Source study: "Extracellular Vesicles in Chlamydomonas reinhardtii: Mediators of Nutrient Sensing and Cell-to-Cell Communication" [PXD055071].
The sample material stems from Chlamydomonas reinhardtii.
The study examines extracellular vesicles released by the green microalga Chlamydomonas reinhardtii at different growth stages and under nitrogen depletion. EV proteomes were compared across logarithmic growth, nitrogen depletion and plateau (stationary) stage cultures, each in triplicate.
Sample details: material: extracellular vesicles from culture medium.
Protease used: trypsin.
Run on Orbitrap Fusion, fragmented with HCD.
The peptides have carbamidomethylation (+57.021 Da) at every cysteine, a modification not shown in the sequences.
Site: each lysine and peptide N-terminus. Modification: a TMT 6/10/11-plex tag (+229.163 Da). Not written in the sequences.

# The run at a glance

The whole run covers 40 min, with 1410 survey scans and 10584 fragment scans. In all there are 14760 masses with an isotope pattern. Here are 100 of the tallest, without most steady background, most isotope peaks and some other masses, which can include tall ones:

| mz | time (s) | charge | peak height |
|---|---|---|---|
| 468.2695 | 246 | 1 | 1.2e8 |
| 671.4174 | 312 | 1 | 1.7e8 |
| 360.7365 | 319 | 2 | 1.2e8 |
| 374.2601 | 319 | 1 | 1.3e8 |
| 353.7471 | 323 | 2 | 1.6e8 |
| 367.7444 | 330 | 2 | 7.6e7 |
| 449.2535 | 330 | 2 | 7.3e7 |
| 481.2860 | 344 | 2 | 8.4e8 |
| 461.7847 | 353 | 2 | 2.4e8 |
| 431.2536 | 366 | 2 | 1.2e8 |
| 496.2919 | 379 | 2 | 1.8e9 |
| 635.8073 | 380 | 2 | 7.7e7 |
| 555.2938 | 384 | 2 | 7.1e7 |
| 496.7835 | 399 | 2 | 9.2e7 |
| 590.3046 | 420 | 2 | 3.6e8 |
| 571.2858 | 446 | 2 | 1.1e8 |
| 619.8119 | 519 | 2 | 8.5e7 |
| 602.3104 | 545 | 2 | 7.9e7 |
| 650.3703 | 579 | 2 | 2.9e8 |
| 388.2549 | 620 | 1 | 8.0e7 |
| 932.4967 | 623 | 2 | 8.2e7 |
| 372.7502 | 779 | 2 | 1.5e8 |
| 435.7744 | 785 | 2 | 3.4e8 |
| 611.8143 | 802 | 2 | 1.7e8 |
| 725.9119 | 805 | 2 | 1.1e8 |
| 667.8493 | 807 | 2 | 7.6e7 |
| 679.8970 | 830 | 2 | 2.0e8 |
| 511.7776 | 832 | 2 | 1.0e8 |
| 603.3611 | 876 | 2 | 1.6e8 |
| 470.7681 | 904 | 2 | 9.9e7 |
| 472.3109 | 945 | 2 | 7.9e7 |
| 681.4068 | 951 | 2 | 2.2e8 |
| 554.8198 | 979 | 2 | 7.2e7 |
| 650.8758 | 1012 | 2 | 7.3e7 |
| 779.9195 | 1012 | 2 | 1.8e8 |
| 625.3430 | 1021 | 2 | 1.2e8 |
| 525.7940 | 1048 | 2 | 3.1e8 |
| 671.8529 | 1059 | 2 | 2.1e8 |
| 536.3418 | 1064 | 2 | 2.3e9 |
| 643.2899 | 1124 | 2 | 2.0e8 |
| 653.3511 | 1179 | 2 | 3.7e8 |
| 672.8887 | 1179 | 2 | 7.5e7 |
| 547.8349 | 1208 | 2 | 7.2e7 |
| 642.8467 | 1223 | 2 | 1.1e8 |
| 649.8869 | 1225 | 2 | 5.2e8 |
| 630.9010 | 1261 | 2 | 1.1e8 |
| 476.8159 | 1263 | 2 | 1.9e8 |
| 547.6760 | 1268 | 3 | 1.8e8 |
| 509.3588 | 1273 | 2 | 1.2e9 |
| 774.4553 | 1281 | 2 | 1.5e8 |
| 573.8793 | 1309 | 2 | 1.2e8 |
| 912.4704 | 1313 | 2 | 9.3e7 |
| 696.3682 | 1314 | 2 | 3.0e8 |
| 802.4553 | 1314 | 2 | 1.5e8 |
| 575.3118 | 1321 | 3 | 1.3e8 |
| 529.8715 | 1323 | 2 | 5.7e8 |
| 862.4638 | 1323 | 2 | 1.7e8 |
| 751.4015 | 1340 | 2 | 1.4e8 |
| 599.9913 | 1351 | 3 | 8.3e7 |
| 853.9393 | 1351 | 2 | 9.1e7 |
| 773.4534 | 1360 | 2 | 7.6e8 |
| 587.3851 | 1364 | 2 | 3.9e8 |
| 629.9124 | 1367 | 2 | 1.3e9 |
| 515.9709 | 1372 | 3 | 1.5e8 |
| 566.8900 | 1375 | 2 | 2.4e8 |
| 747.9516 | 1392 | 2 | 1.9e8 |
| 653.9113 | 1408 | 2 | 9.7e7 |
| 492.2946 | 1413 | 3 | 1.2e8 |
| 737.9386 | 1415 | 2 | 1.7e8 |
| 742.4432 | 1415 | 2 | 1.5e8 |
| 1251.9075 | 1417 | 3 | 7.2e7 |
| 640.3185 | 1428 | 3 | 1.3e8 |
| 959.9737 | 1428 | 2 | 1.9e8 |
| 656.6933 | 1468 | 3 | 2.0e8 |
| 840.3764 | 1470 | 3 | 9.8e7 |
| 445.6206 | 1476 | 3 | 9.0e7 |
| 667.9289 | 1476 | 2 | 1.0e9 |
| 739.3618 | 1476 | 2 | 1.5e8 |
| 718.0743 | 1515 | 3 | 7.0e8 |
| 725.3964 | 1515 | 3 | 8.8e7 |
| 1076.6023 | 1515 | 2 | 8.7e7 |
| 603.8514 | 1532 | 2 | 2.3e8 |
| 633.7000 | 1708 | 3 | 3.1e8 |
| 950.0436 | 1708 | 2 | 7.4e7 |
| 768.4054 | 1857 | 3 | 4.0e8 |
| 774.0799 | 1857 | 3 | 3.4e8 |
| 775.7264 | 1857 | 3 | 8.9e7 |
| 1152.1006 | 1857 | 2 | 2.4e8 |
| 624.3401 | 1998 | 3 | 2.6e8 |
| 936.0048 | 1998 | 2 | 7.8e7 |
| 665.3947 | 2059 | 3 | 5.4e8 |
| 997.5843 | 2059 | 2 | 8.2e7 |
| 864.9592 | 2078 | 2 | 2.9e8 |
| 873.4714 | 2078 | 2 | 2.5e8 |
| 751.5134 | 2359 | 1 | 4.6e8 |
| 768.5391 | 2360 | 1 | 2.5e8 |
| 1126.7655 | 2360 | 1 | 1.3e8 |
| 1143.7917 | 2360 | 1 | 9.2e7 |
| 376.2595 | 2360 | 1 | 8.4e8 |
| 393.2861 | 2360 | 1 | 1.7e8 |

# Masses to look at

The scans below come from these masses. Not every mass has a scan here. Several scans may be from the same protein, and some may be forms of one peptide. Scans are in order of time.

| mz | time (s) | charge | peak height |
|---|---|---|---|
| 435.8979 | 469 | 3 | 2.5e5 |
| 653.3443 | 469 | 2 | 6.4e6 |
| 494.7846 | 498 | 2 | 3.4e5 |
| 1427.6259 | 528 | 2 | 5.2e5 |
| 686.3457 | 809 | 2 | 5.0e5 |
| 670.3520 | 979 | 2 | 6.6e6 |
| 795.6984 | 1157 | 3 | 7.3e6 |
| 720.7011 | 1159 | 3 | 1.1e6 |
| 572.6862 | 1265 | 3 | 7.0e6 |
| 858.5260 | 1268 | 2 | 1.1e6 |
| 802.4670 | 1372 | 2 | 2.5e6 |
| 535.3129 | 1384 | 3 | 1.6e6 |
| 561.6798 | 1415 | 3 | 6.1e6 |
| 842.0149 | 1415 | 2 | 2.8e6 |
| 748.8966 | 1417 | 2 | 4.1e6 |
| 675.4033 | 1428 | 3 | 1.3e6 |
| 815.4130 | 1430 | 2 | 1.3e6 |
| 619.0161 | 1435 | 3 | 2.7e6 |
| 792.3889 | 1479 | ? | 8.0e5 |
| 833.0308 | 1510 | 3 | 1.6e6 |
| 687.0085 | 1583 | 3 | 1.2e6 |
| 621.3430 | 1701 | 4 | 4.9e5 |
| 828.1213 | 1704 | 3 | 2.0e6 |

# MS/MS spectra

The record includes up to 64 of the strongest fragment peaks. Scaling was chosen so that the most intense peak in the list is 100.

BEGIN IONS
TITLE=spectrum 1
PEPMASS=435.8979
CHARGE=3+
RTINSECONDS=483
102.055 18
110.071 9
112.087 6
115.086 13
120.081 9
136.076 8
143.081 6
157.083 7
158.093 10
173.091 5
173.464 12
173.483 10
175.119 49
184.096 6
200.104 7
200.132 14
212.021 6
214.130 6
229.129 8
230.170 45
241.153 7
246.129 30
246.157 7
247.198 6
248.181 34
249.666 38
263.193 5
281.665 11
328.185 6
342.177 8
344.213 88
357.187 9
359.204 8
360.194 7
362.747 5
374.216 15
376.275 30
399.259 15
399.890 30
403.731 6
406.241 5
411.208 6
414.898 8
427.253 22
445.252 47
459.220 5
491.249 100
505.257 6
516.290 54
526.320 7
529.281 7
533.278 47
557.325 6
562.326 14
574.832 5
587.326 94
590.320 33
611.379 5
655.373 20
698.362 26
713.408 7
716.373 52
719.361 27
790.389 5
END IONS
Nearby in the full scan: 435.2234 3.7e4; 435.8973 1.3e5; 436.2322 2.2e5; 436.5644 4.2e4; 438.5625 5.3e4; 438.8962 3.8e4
Top candidate: NM(+15.99)VEAAAQAR
Est. probability: 0.99
Source protein: 5-methyltetrahydropteroyltriglutamate--homocysteine S-methyltransferase (CHLRE_03g180750v5, A8JH37)
Fragment matches:
| m/z | ion |
|---|---|
| 175.119 | y1 |
| 246.157 | y2 |
| 374.216 | y3 |
| 445.252 | y4 |
| 516.290 | y5 |
| 587.326 | y6 |
| 716.373 | y7 |
| 344.213 | b1 |
| 491.249 | b2 |
| 590.320 | b3 |
| 719.361 | b4 |
| 158.093 | y1-NH3 |
| 229.129 | y2-NH3 |
| 357.187 | y3-NH3 |
| 698.362 | y7-H2O |
| 427.253 | b2-CH4SO |
| 526.320 | b3-CH4SO |
| 562.326 | a3 |
| 115.086 | int. AA-CO |
| 143.081 | int. AA |
| 200.104 | int. AQ |
| 342.177 | int. AAAQ |
| 102.055 | imm. E |
| 112.087 | imm. R-NH3 |
| 230.170 | tag ion |

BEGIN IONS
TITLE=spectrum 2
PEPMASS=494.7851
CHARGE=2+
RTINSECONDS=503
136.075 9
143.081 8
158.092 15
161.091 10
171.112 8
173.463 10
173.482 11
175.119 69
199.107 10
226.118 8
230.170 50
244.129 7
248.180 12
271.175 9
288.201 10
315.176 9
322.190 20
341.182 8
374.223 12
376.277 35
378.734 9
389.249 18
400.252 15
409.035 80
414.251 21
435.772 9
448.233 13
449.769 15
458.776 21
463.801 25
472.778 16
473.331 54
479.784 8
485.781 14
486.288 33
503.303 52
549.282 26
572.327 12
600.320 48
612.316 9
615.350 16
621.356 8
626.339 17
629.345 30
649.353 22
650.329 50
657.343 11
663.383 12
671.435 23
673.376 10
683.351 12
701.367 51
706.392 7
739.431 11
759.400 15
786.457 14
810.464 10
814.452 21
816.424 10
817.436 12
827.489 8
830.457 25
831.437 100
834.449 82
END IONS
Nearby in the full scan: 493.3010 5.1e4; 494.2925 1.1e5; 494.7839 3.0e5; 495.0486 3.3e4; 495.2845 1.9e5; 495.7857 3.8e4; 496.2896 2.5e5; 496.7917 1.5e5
Top candidate: GSPETLR
Est. probability: 0.85
Source protein: Catalase (CHLRE_09g417150v5, A8J537)
Fragment matches:
| m/z | ion |
|---|---|
| 175.119 | y1 |
| 288.201 | y2 |
| 389.249 | y3 |
| 615.350 | y5 |
| 374.223 | b2 |
| 600.320 | b4 |
| 701.367 | b5 |
| 814.452 | b6 |
| 158.092 | y1-NH3 |
| 271.175 | y2-NH3 |
| 683.351 | b5-H2O |
| 572.327 | a4 |
| 673.376 | a5 |
| 786.457 | a6 |
| 485.781 | precursor-H2O^2 |
| 230.170 | tag ion |

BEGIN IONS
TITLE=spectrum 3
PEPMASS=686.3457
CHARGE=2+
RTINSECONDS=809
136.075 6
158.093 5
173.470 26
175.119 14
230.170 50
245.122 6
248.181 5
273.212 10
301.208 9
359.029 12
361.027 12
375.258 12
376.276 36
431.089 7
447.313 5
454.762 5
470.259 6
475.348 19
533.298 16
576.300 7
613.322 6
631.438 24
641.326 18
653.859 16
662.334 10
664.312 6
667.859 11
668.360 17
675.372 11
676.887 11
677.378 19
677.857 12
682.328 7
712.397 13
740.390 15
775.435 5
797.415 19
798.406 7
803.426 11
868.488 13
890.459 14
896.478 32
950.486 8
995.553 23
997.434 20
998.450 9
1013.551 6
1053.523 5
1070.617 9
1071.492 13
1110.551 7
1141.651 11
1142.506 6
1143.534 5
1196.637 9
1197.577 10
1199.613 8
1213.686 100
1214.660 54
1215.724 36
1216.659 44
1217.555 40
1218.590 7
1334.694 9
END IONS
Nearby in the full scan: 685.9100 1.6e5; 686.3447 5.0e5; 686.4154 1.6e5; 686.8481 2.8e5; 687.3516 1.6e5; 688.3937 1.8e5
Top candidate: AGW(+31.99)VQSYGSR
Est. probability: 0.40
Source protein: 5-methyltetrahydropteroyltriglutamate--homocysteine S-methyltransferase (CHLRE_03g180750v5, A8JH37), if the peptide is right
Fragment matches:
| m/z | ion |
|---|---|
| 175.119 | y1 |
| 1071.492 | y9 |
| 301.208 | b1 |
| 576.300 | b3 |
| 675.372 | b4 |
| 803.426 | b5 |
| 890.459 | b6 |
| 1053.523 | b7 |
| 1110.551 | b8 |
| 1197.577 | b9 |
| 158.093 | y1-NH3 |
| 245.122 | y2-NH3 |
| 997.434 | y8-NH3 |
| 273.212 | a1 |
| 775.435 | a5 |
| 136.075 | imm. Y |
| 230.170 | tag ion |

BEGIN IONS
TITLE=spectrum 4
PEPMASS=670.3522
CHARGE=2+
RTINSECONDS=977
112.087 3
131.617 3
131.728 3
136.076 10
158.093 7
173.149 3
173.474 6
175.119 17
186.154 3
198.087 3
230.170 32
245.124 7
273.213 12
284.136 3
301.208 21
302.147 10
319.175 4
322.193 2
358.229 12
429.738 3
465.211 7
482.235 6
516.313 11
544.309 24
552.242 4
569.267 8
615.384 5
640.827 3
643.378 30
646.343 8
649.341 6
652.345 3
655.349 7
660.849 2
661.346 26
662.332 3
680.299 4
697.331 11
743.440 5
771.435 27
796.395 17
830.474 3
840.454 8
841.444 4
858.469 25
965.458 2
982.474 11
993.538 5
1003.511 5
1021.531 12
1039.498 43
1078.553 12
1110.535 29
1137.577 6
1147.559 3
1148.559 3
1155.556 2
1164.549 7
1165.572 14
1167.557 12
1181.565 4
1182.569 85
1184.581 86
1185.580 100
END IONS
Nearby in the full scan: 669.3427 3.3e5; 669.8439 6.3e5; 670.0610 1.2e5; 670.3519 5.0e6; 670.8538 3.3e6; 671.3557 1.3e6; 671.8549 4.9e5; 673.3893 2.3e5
Top candidate: AGWVQSYGSR
Est. probability: 0.99
Source protein: 5-methyltetrahydropteroyltriglutamate--homocysteine S-methyltransferase (CHLRE_03g180750v5, A8JH37)
Fragment matches:
| m/z | ion |
|---|---|
| 175.119 | y1 |
| 319.175 | y3 |
| 482.235 | y4 |
| 569.267 | y5 |
| 697.331 | y6 |
| 796.395 | y7 |
| 982.474 | y8 |
| 1039.498 | y9 |
| 301.208 | b1 |
| 358.229 | b2 |
| 544.309 | b3 |
| 643.378 | b4 |
| 771.435 | b5 |
| 858.469 | b6 |
| 1021.531 | b7 |
| 1078.553 | b8 |
| 158.093 | y1-NH3 |
| 245.124 | y2-NH3 |
| 302.147 | y3-NH3 |
| 465.211 | y4-NH3 |
| 552.242 | y5-NH3 |
| 680.299 | y6-NH3 |
| 965.458 | y8-NH3 |
| 840.454 | b6-H2O |
| 841.444 | b6-NH3 |
| 1148.559 | b9-NH3 |
| 273.213 | a1 |
| 516.313 | a3 |
| 615.384 | a4 |
| 743.440 | a5 |
| 830.474 | a6 |
| 993.538 | a7 |
| 661.346 | precursor-H2O^2 |
| 112.087 | imm. R-NH3 |
| 136.076 | imm. Y |
| 230.170 | tag ion |

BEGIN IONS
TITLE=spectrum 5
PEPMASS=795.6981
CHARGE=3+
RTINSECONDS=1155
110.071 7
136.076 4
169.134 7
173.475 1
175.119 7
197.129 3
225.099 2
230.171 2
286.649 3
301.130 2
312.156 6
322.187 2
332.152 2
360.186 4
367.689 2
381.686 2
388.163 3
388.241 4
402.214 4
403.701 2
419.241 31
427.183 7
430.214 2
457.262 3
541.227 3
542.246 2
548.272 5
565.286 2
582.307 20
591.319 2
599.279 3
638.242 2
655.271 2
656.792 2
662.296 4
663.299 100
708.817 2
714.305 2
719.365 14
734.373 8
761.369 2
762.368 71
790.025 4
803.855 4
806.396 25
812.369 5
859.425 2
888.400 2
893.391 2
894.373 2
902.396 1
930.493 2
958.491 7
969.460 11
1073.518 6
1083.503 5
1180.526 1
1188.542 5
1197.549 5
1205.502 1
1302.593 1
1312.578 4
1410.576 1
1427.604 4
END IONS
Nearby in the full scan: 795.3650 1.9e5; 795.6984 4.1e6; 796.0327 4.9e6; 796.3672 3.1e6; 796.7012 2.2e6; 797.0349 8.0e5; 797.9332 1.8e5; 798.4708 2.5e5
Top candidate: GTCDVPVDDNNYSHYPFR
Est. probability: 0.99
Source protein: Pherophorin domain-containing protein (CHLRE_12g546800v5, A0A2K3D6G6)
Fragment matches:
| m/z | ion |
|---|---|
| 175.119 | y1 |
| 322.187 | y2 |
| 419.241 | y3 |
| 582.307 | y4 |
| 719.365 | y5 |
| 360.186 | y5^2 |
| 806.396 | y6 |
| 403.701 | y6^2 |
| 969.460 | y7 |
| 1083.503 | y8 |
| 1197.549 | y9 |
| 599.279 | y9^2 |
| 1312.578 | y10 |
| 656.792 | y10^2 |
| 1427.604 | y11 |
| 714.305 | y11^2 |
| 812.369 | y13^2 |
| 388.241 | b2 |
| 548.272 | b3 |
| 663.299 | b4 |
| 762.368 | b5 |
| 859.425 | b6 |
| 958.491 | b7 |
| 1073.518 | b8 |
| 1188.542 | b9 |
| 1302.593 | b10 |
| 902.396 | b14^2 |
| 402.214 | y3-NH3 |
| 1180.526 | y9-NH3 |
| 1410.576 | y11-NH3 |
| 803.855 | y13-NH3^2 |
| 893.391 | b14-H2O^2 |
| 734.373 | a5 |
| 930.493 | a7 |
| 790.025 | precursor-NH3^3 |
| 169.134 | int. VP-CO |
| 197.129 | int. VP |
| 225.099 | int. SH |
| 301.130 | int. HY |
| 312.156 | int. DVP |
| 388.163 | int. YSH |
| 427.183 | int. PVDD |
| 541.227 | int. PVDDN |
| 655.271 | int. PVDDNN |
| 110.071 | imm. H |
| 136.076 | imm. Y |
| 230.171 | tag ion |

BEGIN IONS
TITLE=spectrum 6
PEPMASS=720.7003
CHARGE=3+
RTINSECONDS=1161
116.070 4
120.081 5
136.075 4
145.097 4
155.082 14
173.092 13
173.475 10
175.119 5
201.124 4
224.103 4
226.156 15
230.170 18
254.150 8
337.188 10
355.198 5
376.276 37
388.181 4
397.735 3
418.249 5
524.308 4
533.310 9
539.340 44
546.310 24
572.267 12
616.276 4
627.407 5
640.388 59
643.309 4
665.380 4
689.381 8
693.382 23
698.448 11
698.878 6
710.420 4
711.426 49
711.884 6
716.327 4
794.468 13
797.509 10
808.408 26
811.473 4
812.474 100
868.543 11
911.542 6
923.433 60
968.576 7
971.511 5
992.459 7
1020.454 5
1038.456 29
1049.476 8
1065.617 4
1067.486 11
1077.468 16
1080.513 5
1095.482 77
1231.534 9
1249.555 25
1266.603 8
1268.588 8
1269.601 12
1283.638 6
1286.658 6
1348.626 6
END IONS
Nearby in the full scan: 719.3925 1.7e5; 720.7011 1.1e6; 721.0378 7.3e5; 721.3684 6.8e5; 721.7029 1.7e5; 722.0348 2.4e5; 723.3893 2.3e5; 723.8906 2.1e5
Top candidate: STQFDDN(+0.98)GPGVTATYK
Est. probability: 0.99
Source protein: Pherophorin domain-containing protein (CHLRE_12g546800v5, A0A2K3D6G6)
Fragment matches:
| m/z | ion |
|---|---|
| 376.276 | y1 |
| 539.340 | y2 |
| 640.388 | y3 |
| 711.426 | y4 |
| 812.474 | y5 |
| 911.542 | y6 |
| 1065.617 | y8 |
| 533.310 | y8^2 |
| 418.249 | b2 |
| 546.310 | b3 |
| 693.382 | b4 |
| 808.408 | b5 |
| 923.433 | b6 |
| 1038.456 | b7 |
| 1095.482 | b8 |
| 1249.555 | b10 |
| 1348.626 | b11 |
| 794.468 | y5-H2O |
| 397.735 | y5-H2O^2 |
| 524.308 | y8-H2O^2 |
| 1020.454 | b7-H2O |
| 1077.468 | b8-H2O |
| 665.380 | a4 |
| 1067.486 | a8 |
| 145.097 | int. TA-CO |
| 155.082 | int. GP |
| 173.092 | int. TA |
| 201.124 | int. VT |
| 254.150 | int. PGV |
| 355.198 | int. PGVT |
| 120.081 | imm. F |
| 136.075 | imm. Y |
| 230.170 | tag ion |

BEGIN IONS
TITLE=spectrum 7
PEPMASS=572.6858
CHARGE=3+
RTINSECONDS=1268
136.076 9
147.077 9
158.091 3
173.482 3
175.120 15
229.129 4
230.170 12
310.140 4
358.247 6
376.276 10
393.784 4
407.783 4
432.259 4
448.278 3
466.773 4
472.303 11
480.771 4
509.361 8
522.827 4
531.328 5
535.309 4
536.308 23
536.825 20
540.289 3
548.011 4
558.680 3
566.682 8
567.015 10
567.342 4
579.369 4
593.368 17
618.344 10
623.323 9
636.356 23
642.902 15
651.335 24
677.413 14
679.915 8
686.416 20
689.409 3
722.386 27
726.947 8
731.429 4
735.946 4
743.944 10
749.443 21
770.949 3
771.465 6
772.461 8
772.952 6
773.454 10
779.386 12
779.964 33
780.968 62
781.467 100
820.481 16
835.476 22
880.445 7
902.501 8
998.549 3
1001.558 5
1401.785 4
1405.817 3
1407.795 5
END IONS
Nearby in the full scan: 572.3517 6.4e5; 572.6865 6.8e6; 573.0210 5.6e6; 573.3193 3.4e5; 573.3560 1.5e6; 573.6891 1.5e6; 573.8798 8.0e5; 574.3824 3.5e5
Top candidate: QKVEEIVSVAR
Est. probability: 0.99
Source protein: 5-methyltetrahydropteroyltriglutamate--homocysteine S-methyltransferase (CHLRE_03g180750v5, A8JH37)
Fragment matches:
| m/z | ion |
|---|---|
| 175.120 | y1 |
| 432.259 | y4 |
| 531.328 | y5 |
| 773.454 | y7 |
| 902.501 | y8 |
| 1001.558 | y9 |
| 679.915 | y10^2 |
| 358.247 | b2^2 |
| 407.783 | b3^2 |
| 472.303 | b4^2 |
| 536.825 | b5^2 |
| 593.368 | b6^2 |
| 642.902 | b7^2 |
| 686.416 | b8^2 |
| 735.946 | b9^2 |
| 771.465 | b10^2 |
| 158.091 | y1-NH3 |
| 229.129 | y2-NH3 |
| 677.413 | b8-H2O^2 |
| 726.947 | b9-H2O^2 |
| 566.682 | precursor-H2O^3 |
| 567.015 | precursor-NH3^3 |
| 230.170 | tag ion |

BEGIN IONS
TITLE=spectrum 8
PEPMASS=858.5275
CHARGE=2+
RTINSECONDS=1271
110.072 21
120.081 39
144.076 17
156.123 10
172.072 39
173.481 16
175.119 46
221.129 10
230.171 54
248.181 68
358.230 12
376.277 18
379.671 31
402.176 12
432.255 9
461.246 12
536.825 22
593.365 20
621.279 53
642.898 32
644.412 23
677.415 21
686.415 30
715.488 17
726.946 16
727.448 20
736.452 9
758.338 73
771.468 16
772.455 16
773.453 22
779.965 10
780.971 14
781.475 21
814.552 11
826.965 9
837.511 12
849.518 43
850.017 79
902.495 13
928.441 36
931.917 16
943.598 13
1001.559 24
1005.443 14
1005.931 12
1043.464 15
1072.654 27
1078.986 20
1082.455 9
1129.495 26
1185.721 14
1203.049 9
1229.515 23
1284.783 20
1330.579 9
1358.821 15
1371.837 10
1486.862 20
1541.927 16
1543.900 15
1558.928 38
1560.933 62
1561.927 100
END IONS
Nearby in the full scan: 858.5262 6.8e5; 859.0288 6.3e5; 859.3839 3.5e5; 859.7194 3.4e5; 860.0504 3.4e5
The same neutral mass as scan 7, in a different charge state and at about the same time. Recurring here: that scan's b7^2, b8^2, b10^2, y1, y4, y7, y8 and y9.
Top candidate: QKVEEIVSVAR
Est. probability: 0.99
Source protein: 5-methyltetrahydropteroyltriglutamate--homocysteine S-methyltransferase (CHLRE_03g180750v5, A8JH37)
Fragment matches:
| m/z | ion |
|---|---|
| 175.119 | y1 |
| 432.255 | y4 |
| 644.412 | y6 |
| 773.453 | y7 |
| 902.495 | y8 |
| 1001.559 | y9 |
| 1358.821 | y10 |
| 358.230 | b1 |
| 715.488 | b2 |
| 814.552 | b3 |
| 943.598 | b4 |
| 1072.654 | b5 |
| 536.825 | b5^2 |
| 1185.721 | b6 |
| 593.365 | b6^2 |
| 1284.783 | b7 |
| 642.898 | b7^2 |
| 1371.837 | b8 |
| 686.415 | b8^2 |
| 1541.927 | b10 |
| 771.468 | b10^2 |
| 677.415 | b8-H2O^2 |
| 726.946 | b9-H2O^2 |
| 727.448 | b9-NH3^2 |
| 849.518 | precursor-H2O^2 |
| 850.017 | precursor-NH3^2 |
| 230.171 | tag ion |

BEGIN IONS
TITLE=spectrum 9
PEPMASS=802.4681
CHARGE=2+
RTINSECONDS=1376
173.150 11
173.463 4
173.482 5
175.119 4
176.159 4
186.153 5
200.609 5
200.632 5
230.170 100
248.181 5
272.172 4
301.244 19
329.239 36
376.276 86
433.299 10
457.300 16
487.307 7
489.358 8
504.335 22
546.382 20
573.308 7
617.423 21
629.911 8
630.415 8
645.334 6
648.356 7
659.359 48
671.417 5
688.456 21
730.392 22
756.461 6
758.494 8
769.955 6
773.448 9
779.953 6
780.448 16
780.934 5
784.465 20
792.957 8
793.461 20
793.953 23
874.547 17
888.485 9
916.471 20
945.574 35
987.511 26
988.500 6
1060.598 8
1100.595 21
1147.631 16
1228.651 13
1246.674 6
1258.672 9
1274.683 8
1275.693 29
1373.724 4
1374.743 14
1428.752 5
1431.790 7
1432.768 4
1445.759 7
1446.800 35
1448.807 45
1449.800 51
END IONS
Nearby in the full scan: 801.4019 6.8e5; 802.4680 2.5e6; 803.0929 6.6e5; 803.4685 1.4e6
Top candidate: VQSDAWALQK
Est. probability: 0.99
Source protein: 5-methyltetrahydropteroyltriglutamate--homocysteine S-methyltransferase (CHLRE_03g180750v5, A8JH37)
Fragment matches:
| m/z | ion |
|---|---|
| 376.276 | y1 |
| 504.335 | y2 |
| 617.423 | y3 |
| 688.456 | y4 |
| 945.574 | y6 |
| 1060.598 | y7 |
| 1147.631 | y8 |
| 1275.693 | y9 |
| 329.239 | b1 |
| 457.300 | b2 |
| 659.359 | b4 |
| 730.392 | b5 |
| 916.471 | b6 |
| 987.511 | b7 |
| 1100.595 | b8 |
| 1228.651 | b9 |
| 487.307 | y2-NH3 |
| 1258.672 | y9-NH3 |
| 301.244 | a1 |
| 888.485 | a6 |
| 793.461 | precursor-H2O^2 |
| 793.953 | precursor-NH3^2 |
| 230.170 | tag ion |

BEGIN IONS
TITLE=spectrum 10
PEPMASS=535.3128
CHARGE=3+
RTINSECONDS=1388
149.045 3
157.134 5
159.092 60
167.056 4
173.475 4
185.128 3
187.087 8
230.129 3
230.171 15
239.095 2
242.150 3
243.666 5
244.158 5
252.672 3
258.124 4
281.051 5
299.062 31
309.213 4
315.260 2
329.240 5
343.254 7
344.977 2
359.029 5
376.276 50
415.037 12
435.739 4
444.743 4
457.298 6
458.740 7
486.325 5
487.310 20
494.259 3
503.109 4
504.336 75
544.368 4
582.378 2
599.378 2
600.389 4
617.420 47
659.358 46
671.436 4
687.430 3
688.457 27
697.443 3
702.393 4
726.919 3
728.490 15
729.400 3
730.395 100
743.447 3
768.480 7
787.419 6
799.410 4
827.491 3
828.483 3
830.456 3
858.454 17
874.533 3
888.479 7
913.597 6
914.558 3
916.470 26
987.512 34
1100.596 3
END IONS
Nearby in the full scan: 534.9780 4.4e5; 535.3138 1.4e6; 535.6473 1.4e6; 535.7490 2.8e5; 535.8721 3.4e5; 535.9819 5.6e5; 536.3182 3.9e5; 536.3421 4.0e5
Same neutral mass as scan 9, in a different charge state and at about the same time. Recurring here: scan 9's b5, b6, b7, b8, y1, y2, y3 and y4.
Top candidate: VQSDAWALQK
Est. probability: 0.99
Source protein: 5-methyltetrahydropteroyltriglutamate--homocysteine S-methyltransferase (CHLRE_03g180750v5, A8JH37)
Fragment matches:
| m/z | ion |
|---|---|
| 376.276 | y1 |
| 504.336 | y2 |
| 252.672 | y2^2 |
| 617.420 | y3 |
| 309.213 | y3^2 |
| 688.457 | y4 |
| 874.533 | y5 |
| 329.240 | b1 |
| 457.298 | b2 |
| 659.358 | b4 |
| 730.395 | b5 |
| 916.470 | b6 |
| 987.512 | b7 |
| 1100.596 | b8 |
| 486.325 | y2-H2O |
| 487.310 | y2-NH3 |
| 244.158 | y2-NH3^2 |
| 600.389 | y3-NH3 |
| 671.436 | y4-NH3 |
| 888.479 | a6 |
| 157.134 | int. AL-CO |
| 185.128 | int. AL |
| 230.129 | int. AW-CO |
| 242.150 | int. LQ |
| 258.124 | int. AW |
| 159.092 | imm. W |
| 230.171 | tag ion |

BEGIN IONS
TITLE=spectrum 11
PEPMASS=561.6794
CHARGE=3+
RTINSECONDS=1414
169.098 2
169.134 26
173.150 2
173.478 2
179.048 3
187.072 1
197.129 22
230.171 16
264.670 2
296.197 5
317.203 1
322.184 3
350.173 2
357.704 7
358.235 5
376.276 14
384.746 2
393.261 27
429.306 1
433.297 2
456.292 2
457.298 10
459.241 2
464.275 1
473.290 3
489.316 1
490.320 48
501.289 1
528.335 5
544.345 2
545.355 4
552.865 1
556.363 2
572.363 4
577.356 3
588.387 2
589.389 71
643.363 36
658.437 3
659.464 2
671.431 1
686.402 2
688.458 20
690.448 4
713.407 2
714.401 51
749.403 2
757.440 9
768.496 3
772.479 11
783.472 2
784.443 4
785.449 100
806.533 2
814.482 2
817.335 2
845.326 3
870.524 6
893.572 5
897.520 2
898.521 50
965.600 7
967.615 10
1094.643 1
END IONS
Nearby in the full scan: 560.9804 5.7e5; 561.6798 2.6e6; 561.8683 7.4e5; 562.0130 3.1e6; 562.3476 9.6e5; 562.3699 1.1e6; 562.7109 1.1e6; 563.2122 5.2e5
Top candidate: QVADAALPVVNK
Est. probability: 0.99
Source protein: Reticulon-like protein (CHLRE_06g308950v5, A0A2K3DRI8)
Fragment matches:
| m/z | ion |
|---|---|
| 376.276 | y1 |
| 490.320 | y2 |
| 589.389 | y3 |
| 688.458 | y4 |
| 393.261 | y5^2 |
| 457.298 | b2 |
| 528.335 | b3 |
| 643.363 | b4 |
| 714.401 | b5 |
| 898.521 | b7 |
| 1094.643 | b9 |
| 473.290 | y2-NH3 |
| 572.363 | y3-NH3 |
| 671.431 | y4-NH3 |
| 384.746 | y5-NH3^2 |
| 429.306 | a2 |
| 686.402 | a5 |
| 870.524 | a7 |
| 169.134 | int. PV-CO |
| 187.072 | int. AD |
| 197.129 | int. PV |
| 296.197 | int. PVV |
| 230.171 | tag ion |

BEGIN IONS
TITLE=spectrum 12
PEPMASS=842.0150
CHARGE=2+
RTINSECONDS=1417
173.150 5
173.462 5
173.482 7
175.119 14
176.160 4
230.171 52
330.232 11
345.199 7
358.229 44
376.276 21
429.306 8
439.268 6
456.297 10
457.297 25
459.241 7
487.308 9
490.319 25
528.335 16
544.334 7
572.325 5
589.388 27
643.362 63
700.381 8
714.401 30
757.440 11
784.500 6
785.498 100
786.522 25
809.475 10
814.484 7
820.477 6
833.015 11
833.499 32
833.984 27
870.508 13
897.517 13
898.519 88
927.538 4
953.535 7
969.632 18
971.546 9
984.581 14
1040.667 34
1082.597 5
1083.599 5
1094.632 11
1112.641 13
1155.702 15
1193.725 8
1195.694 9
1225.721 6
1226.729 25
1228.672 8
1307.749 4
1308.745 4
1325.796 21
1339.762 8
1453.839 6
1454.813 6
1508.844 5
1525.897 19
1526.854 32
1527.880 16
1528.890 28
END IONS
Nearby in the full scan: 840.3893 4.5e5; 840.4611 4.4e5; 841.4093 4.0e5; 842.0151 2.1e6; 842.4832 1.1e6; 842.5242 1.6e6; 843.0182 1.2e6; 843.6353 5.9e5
The same neutral mass as scan 11, at another charge and at about the same time. The peaks in common include that scan's b3, b4, b5, b7, b9, y1, y2 and y3.
Top candidate: QVADAALPVVNK
Est. probability: 0.99
Source protein: Reticulon-like protein (CHLRE_06g308950v5, A0A2K3DRI8)
Fragment matches:
| m/z | ion |
|---|---|
| 376.276 | y1 |
| 490.319 | y2 |
| 589.388 | y3 |
| 969.632 | y7 |
| 1040.667 | y8 |
| 1155.702 | y9 |
| 1226.729 | y10 |
| 1325.796 | y11 |
| 358.229 | b1 |
| 457.297 | b2 |
| 528.335 | b3 |
| 643.362 | b4 |
| 714.401 | b5 |
| 898.519 | b7 |
| 1094.632 | b9 |
| 1307.749 | b11 |
| 330.232 | a1 |
| 429.306 | a2 |
| 833.015 | precursor-H2O^2 |
| 833.499 | precursor-NH3^2 |
| 230.171 | tag ion |
| 1308.745 | b11+i |

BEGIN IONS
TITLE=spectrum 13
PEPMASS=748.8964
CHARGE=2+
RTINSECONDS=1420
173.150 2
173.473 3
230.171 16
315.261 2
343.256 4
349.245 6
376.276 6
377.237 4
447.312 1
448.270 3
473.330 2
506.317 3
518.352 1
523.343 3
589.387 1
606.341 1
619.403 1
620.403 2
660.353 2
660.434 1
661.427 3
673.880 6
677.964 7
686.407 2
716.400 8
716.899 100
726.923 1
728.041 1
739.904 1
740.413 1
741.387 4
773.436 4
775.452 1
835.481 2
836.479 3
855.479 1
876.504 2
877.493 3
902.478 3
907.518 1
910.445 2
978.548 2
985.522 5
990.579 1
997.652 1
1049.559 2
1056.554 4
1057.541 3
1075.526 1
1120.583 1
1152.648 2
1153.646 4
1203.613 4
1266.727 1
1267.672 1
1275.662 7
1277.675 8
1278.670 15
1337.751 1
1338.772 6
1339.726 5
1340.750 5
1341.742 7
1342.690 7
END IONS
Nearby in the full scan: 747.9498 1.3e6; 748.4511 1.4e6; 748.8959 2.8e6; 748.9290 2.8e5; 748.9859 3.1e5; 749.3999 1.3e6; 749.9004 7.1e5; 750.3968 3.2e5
Top candidate: FAM(+15.99)ESYFK
Est. probability: 0.90
Source protein: 5-methyltetrahydropteroyltriglutamate--homocysteine S-methyltransferase (CHLRE_03g180750v5, A8JH37)
Fragment matches:
| m/z | ion |
|---|---|
| 376.276 | y1 |
| 523.343 | y2 |
| 686.407 | y3 |
| 773.436 | y4 |
| 902.478 | y5 |
| 377.237 | b1 |
| 448.270 | b2 |
| 506.317 | y2-NH3 |
| 985.522 | y6-CH4SO |
| 1056.554 | y7-CH4SO |
| 660.353 | b4-CH4SO |
| 910.445 | b6-CH4SO |
| 349.245 | a1 |
| 716.899 | precursor-CH4SO^2 |
| 230.171 | tag ion |
Likely also present: IYITDAAAAK (2+), giving y2 447.312, y3 518.352, y4 589.387, b3 619.403, y6 775.452, y9 1152.648

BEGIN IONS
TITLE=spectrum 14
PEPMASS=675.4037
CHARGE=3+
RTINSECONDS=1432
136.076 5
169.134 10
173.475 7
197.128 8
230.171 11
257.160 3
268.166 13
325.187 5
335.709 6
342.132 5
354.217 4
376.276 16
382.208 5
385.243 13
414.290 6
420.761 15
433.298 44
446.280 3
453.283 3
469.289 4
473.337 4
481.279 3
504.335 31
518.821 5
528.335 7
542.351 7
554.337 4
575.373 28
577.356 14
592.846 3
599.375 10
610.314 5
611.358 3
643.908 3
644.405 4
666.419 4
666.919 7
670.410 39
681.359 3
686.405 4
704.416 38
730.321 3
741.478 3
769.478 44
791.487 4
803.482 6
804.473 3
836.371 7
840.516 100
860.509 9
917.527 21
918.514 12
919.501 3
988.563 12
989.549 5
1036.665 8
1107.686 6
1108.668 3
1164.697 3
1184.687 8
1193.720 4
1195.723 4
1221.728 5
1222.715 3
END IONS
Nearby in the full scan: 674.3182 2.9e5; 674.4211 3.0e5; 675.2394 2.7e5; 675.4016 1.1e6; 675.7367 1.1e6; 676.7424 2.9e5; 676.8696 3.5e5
Top candidate: LAGGAAVAPVAGGVEAAGK
Est. probability: 0.99
Source protein: 5-methyltetrahydropteroyltriglutamate--homocysteine S-methyltransferase (CHLRE_03g180750v5, A8JH37)
Fragment matches:
| m/z | ion |
|---|---|
| 376.276 | y1 |
| 433.298 | y2 |
| 504.335 | y3 |
| 575.373 | y4 |
| 704.416 | y5 |
| 803.482 | y6 |
| 860.509 | y7 |
| 917.527 | y8 |
| 988.563 | y9 |
| 1184.687 | y11 |
| 592.846 | y11^2 |
| 414.290 | b2 |
| 528.335 | b4 |
| 599.375 | b5 |
| 670.410 | b6 |
| 769.478 | b7 |
| 840.516 | b8 |
| 1164.697 | b12 |
| 1221.728 | b13 |
| 686.405 | y5-H2O |
| 1193.720 | a13 |
| 169.134 | int. PV-CO |
| 197.128 | int. PV |
| 268.166 | int. VAP |
| 325.187 | int. PVAG |
| 382.208 | int. PVAGG |
| 481.279 | int. PVAGGV |
| 230.171 | tag ion |

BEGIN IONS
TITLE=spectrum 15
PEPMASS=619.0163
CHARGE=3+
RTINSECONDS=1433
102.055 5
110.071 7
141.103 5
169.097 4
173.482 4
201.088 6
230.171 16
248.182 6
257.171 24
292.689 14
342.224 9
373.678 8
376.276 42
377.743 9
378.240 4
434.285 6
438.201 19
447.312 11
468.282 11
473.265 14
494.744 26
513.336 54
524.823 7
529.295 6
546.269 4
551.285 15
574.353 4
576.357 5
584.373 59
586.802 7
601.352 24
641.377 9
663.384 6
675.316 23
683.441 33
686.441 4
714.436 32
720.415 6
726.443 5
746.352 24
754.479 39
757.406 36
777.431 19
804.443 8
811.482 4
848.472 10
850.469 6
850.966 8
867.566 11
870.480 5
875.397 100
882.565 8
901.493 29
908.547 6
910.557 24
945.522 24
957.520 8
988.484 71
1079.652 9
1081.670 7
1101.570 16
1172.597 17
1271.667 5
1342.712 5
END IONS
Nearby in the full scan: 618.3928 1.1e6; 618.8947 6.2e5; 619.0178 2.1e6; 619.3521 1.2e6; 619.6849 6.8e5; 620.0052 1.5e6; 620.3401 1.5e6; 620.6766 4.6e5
Top candidate: GDSGEAELLAVAHK
Est. probability: 0.99
Source protein: 5-methyltetrahydropteroyltriglutamate--homocysteine S-methyltransferase (CHLRE_03g180750v5, A8JH37)
Fragment matches:
| m/z | ion |
|---|---|
| 376.276 | y1 |
| 513.336 | y2 |
| 257.171 | y2^2 |
| 584.373 | y3 |
| 292.689 | y3^2 |
| 683.441 | y4 |
| 342.224 | y4^2 |
| 754.479 | y5 |
| 377.743 | y5^2 |
| 867.566 | y6 |
| 434.285 | y6^2 |
| 546.269 | b4 |
| 675.316 | b5 |
| 746.352 | b6 |
| 875.397 | b7 |
| 988.484 | b8 |
| 1101.570 | b9 |
| 1172.597 | b10 |
| 1271.667 | b11 |
| 1342.712 | b12 |
| 201.088 | int. EA |
| 102.055 | imm. E |
| 110.071 | imm. H |
| 230.171 | tag ion |
Likely also present: GGQGLDISPYNGVVPR (3+), giving b4 529.295, y6 641.377, b6 757.406, y7 804.443, y8 901.493, b8 957.520

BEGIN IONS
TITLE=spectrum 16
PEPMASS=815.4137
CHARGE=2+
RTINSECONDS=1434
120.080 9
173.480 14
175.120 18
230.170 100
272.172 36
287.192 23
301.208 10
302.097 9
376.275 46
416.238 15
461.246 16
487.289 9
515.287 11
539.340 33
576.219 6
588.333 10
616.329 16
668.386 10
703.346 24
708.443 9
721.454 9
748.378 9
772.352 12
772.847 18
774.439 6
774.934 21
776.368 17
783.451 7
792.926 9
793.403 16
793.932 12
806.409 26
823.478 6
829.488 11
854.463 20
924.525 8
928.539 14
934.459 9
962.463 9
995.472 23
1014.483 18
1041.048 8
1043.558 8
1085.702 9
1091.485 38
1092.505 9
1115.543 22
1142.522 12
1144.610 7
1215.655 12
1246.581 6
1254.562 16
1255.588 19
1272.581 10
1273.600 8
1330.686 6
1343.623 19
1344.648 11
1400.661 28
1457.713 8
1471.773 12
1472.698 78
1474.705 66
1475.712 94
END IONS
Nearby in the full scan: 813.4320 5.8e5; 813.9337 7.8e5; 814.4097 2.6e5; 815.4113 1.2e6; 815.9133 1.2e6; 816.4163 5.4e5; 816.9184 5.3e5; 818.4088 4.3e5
Top candidate: GPMTCWEYK
Est. probability: 0.99
Source protein: 5-methyltetrahydropteroyltriglutamate--homocysteine S-methyltransferase (CHLRE_03g180750v5, A8JH37)
Fragment matches:
| m/z | ion |
|---|---|
| 376.275 | y1 |
| 539.340 | y2 |
| 668.386 | y3 |
| 854.463 | y4 |
| 1014.483 | y5 |
| 1115.543 | y6 |
| 1246.581 | y7 |
| 1343.623 | y8 |
| 287.192 | b1 |
| 515.287 | b3 |
| 616.329 | b4 |
| 776.368 | b5 |
| 1091.485 | b7 |
| 1254.562 | b8 |
| 487.289 | a3 |
| 806.409 | precursor-H2O^2 |
| 230.170 | tag ion |
Likely also present: ADATDYEFIK (2+), giving b2 416.238, b5 703.346, y5 928.539, y6 1043.558, b8 1142.522, y7 1144.610, y8 1215.655

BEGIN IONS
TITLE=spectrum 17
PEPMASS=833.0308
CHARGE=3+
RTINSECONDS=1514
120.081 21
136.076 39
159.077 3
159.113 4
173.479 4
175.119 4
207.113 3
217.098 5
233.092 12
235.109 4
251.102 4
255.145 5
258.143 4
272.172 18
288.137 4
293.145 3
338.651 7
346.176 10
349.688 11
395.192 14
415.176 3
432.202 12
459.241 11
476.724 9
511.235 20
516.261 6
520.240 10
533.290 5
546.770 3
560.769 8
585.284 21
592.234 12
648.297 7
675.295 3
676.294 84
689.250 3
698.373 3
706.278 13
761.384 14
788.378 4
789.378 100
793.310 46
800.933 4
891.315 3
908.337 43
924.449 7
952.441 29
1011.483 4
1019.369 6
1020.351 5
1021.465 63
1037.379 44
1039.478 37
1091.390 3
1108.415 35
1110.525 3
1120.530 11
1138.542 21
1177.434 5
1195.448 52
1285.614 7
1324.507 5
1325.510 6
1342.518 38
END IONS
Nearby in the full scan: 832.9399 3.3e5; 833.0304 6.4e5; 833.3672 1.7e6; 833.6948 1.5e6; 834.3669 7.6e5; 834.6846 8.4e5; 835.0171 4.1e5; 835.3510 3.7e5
Top candidate: GDSGCLYSIFGAEDSNCCPR via the M+3 peak
Est. probability: 0.90
Source protein: Pherophorin domain-containing protein (CHLRE_12g546800v5, A0A2K3D6G6)
Fragment matches:
| m/z | ion |
|---|---|
| 175.119 | y1 |
| 272.172 | y2 |
| 432.202 | y3 |
| 592.234 | y4 |
| 706.278 | y5 |
| 793.310 | y6 |
| 908.337 | y7 |
| 1037.379 | y8 |
| 1108.415 | y9 |
| 255.145 | y2-NH3 |
| 415.176 | y3-NH3 |
| 689.250 | y5-NH3 |
| 891.315 | y7-NH3 |
| 1019.369 | y8-H2O |
| 1020.351 | y8-NH3 |
| 1091.390 | y9-NH3 |
| 120.081 | imm. F |
| 136.076 | imm. Y |

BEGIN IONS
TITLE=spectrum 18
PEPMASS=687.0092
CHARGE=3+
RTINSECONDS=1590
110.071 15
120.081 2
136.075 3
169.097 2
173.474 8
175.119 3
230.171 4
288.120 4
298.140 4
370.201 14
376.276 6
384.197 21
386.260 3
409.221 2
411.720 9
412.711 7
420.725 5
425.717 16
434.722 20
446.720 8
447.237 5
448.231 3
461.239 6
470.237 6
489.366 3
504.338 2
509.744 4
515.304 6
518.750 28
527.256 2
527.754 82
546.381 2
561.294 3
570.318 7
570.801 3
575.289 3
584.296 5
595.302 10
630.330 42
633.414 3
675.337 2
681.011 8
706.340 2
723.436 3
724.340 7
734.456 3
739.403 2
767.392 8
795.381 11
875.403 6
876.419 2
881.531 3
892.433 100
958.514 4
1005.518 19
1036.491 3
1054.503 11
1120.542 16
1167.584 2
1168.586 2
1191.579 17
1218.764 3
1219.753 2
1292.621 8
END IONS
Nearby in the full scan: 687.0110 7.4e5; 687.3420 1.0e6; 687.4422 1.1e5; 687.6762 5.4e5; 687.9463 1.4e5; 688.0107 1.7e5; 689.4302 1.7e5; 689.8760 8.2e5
Top candidate: GVEDHTADIPAEWFSR
Est. probability: 0.99
Source protein: 5-methyltetrahydropteroyltriglutamate--homocysteine S-methyltransferase (CHLRE_03g180750v5, A8JH37)
Fragment matches:
| m/z | ion |
|---|---|
| 175.119 | y1 |
| 409.221 | y3 |
| 595.302 | y4 |
| 724.340 | y5 |
| 795.381 | y6 |
| 892.433 | y7 |
| 446.720 | y7^2 |
| 1005.518 | y8 |
| 1120.542 | y9 |
| 1191.579 | y10 |
| 1292.621 | y11 |
| 386.260 | b2 |
| 515.304 | b3 |
| 630.330 | b4 |
| 767.392 | b5 |
| 384.197 | b5^2 |
| 434.722 | b6^2 |
| 470.237 | b7^2 |
| 1054.503 | b8 |
| 527.754 | b8^2 |
| 1167.584 | b9 |
| 584.296 | b9^2 |
| 875.403 | y7-NH3 |
| 425.717 | b6-H2O^2 |
| 461.239 | b7-H2O^2 |
| 1036.491 | b8-H2O |
| 518.750 | b8-H2O^2 |
| 575.289 | b9-H2O^2 |
| 681.011 | precursor-H2O^3 |
| 169.097 | int. PA |
| 288.120 | int. TAD |
| 298.140 | int. PAE |
| 110.071 | imm. H |
| 120.081 | imm. F |
| 230.171 | tag ion |
| 1168.586 | b9+i |

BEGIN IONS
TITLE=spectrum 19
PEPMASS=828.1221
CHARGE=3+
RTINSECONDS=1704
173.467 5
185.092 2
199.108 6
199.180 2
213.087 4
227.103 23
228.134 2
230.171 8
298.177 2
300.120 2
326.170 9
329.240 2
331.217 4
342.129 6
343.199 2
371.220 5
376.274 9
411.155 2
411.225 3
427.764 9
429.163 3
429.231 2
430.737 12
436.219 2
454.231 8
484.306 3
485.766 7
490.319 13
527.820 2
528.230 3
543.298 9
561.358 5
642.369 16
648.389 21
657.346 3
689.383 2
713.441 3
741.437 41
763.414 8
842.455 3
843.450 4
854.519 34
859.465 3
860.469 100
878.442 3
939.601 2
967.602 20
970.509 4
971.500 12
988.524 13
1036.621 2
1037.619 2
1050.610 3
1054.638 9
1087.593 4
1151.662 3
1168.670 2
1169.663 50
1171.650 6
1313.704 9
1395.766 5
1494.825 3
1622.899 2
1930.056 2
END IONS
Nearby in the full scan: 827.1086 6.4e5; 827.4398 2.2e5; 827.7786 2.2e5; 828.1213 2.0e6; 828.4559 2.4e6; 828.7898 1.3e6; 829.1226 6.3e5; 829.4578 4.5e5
Top candidate: TPDVVLLSDPEVQPDSANK
Est. probability: 0.99
Source protein: Flagellar associated protein (CHLRE_12g487700v5, A0A2K3D2B3)
Fragment matches:
| m/z | ion |
|---|---|
| 376.274 | y1 |
| 490.319 | y2 |
| 561.358 | y3 |
| 648.389 | y4 |
| 763.414 | y5 |
| 860.469 | y6 |
| 430.737 | y6^2 |
| 988.524 | y7 |
| 1087.593 | y8 |
| 1313.704 | y10 |
| 657.346 | y10^2 |
| 331.217 | b1 |
| 543.298 | b3 |
| 642.369 | b4 |
| 741.437 | b5 |
| 854.519 | b6 |
| 967.602 | b7 |
| 1054.638 | b8 |
| 1169.663 | b9 |
| 1395.766 | b11 |
| 1494.825 | b12 |
| 1622.899 | b13 |
| 842.455 | y6-H2O |
| 843.450 | y6-NH3 |
| 970.509 | y7-H2O |
| 971.500 | y7-NH3 |
| 485.766 | y7-H2O^2 |
| 1036.621 | b8-H2O |
| 1151.662 | b9-H2O |
| 713.441 | a5 |
| 185.092 | int. PD-CO |
| 199.108 | int. PE-CO |
| 213.087 | int. PD |
| 227.103 | int. PE |
| 228.134 | int. VQ |
| 300.120 | int. SDP |
| 326.170 | int. PEV |
| 342.129 | int. DPE |
| 411.225 | int. PDVV |
| 429.163 | int. SDPE |
| 454.231 | int. PEVQ |
| 230.171 | tag ion |
| 1037.619 | b8-H2O+i |

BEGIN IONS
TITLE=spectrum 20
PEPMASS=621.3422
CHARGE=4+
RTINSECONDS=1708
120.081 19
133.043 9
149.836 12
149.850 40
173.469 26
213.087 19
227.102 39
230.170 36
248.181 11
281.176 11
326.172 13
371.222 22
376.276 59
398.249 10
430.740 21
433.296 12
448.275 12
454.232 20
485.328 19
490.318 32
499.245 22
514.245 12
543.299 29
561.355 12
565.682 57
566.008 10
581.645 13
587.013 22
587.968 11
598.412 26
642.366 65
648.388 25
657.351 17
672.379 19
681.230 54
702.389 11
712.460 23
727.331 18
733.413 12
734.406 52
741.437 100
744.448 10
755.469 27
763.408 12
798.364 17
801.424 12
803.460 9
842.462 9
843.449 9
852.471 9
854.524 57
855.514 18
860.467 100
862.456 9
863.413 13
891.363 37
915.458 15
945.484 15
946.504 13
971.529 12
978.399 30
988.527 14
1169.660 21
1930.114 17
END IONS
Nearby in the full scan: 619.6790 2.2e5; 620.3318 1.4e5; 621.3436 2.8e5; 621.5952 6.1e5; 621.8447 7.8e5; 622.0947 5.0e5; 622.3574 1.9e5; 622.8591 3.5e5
Same neutral mass as scan 19, in a different charge state and at about the same time. The peaks in common include scan 19's y2, y3, y4, y5, y6, y6^2, y7 and y10^2.
Top candidate: TPDVVLLSDPEVQPDSANK
Est. probability: 0.99
Source protein: Flagellar associated protein (CHLRE_12g487700v5, A0A2K3D2B3)
Fragment matches:
| m/z | ion |
|---|---|
| 376.276 | y1 |
| 490.318 | y2 |
| 561.355 | y3 |
| 648.388 | y4 |
| 763.408 | y5 |
| 860.467 | y6 |
| 430.740 | y6^2 |
| 988.527 | y7 |
| 657.351 | y10^2 |
| 543.299 | b3 |
| 642.366 | b4 |
| 741.437 | b5 |
| 854.524 | b6 |
| 1169.660 | b9 |
| 842.462 | y6-H2O |
| 843.449 | y6-NH3 |
| 862.456 | y14-H2O^2 |
| 326.172 | int. PEV |
| 454.232 | int. PEVQ |
| 230.170 | tag ion |

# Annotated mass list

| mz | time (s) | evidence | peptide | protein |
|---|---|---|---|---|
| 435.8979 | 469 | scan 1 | NM(+15.99)VEAAAQAR | 5-methyltetrahydropteroyltriglutamate--homocysteine S-methyltransferase (A8JH37) |
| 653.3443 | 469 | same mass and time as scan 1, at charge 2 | NM(+15.99)VEAAAQAR | 5-methyltetrahydropteroyltriglutamate--homocysteine S-methyltransferase (A8JH37) |
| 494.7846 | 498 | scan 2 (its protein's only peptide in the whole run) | GSPETLR | Catalase (A8J537) (rests on one peptide) |
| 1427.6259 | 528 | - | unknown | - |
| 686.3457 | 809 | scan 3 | AGW(+31.99)VQSYGSR (only a guess) | 5-methyltetrahydropteroyltriglutamate--homocysteine S-methyltransferase (A8JH37), if the peptide is right |
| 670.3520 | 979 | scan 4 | AGWVQSYGSR | 5-methyltetrahydropteroyltriglutamate--homocysteine S-methyltransferase (A8JH37) |
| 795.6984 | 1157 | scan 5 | GTCDVPVDDNNYSHYPFR | Pherophorin domain-containing protein (A0A2K3D6G6) |
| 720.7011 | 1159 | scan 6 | STQFDDN(+0.98)GPGVTATYK | Pherophorin domain-containing protein (A0A2K3D6G6) |
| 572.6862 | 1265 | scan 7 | QKVEEIVSVAR | 5-methyltetrahydropteroyltriglutamate--homocysteine S-methyltransferase (A8JH37) |
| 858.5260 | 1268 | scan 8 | QKVEEIVSVAR | 5-methyltetrahydropteroyltriglutamate--homocysteine S-methyltransferase (A8JH37) |
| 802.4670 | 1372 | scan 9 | VQSDAWALQK | 5-methyltetrahydropteroyltriglutamate--homocysteine S-methyltransferase (A8JH37) |
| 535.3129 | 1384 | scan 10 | VQSDAWALQK | 5-methyltetrahydropteroyltriglutamate--homocysteine S-methyltransferase (A8JH37) |
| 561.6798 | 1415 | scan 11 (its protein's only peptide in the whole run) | QVADAALPVVNK | Reticulon-like protein (A0A2K3DRI8) (rests on one peptide) |
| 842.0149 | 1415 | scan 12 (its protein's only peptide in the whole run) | QVADAALPVVNK | Reticulon-like protein (A0A2K3DRI8) (rests on one peptide) |
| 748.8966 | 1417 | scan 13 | FAM(+15.99)ESYFK | 5-methyltetrahydropteroyltriglutamate--homocysteine S-methyltransferase (A8JH37) |
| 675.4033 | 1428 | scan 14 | LAGGAAVAPVAGGVEAAGK | 5-methyltetrahydropteroyltriglutamate--homocysteine S-methyltransferase (A8JH37) |
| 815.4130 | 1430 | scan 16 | GPMTCWEYK | 5-methyltetrahydropteroyltriglutamate--homocysteine S-methyltransferase (A8JH37) |
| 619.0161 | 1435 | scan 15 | GDSGEAELLAVAHK | 5-methyltetrahydropteroyltriglutamate--homocysteine S-methyltransferase (A8JH37) |
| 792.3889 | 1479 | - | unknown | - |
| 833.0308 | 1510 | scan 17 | GDSGCLYSIFGAEDSNCCPR via the M+3 peak | Pherophorin domain-containing protein (A0A2K3D6G6) |
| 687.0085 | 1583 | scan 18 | GVEDHTADIPAEWFSR | 5-methyltetrahydropteroyltriglutamate--homocysteine S-methyltransferase (A8JH37) |
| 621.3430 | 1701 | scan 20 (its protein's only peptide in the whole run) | TPDVVLLSDPEVQPDSANK | Flagellar associated protein (A0A2K3D2B3) (rests on one peptide) |
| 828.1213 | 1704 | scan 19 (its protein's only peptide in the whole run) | TPDVVLLSDPEVQPDSANK | Flagellar associated protein (A0A2K3D2B3) (rests on one peptide) |

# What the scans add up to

- Scans 1, 4, 7, 8, 9, 10, 13, 14, 15, 16 and 18: 9 peptides of 5-methyltetrahydropteroyltriglutamate--homocysteine S-methyltransferase (CHLRE_03g180750v5, A8JH37). These scans cover residues 23-54, 375-385, 413-428, 525-534, 549-557, 765-774 and 779-797 of its 815 residues. Scan 3 may belong here too.
- Scans 5, 6 and 17: 3 peptides of Pherophorin domain-containing protein (CHLRE_12g546800v5, A0A2K3D6G6). These scans cover residues 28-43, 239-256 and 704-723 of its 733 residues.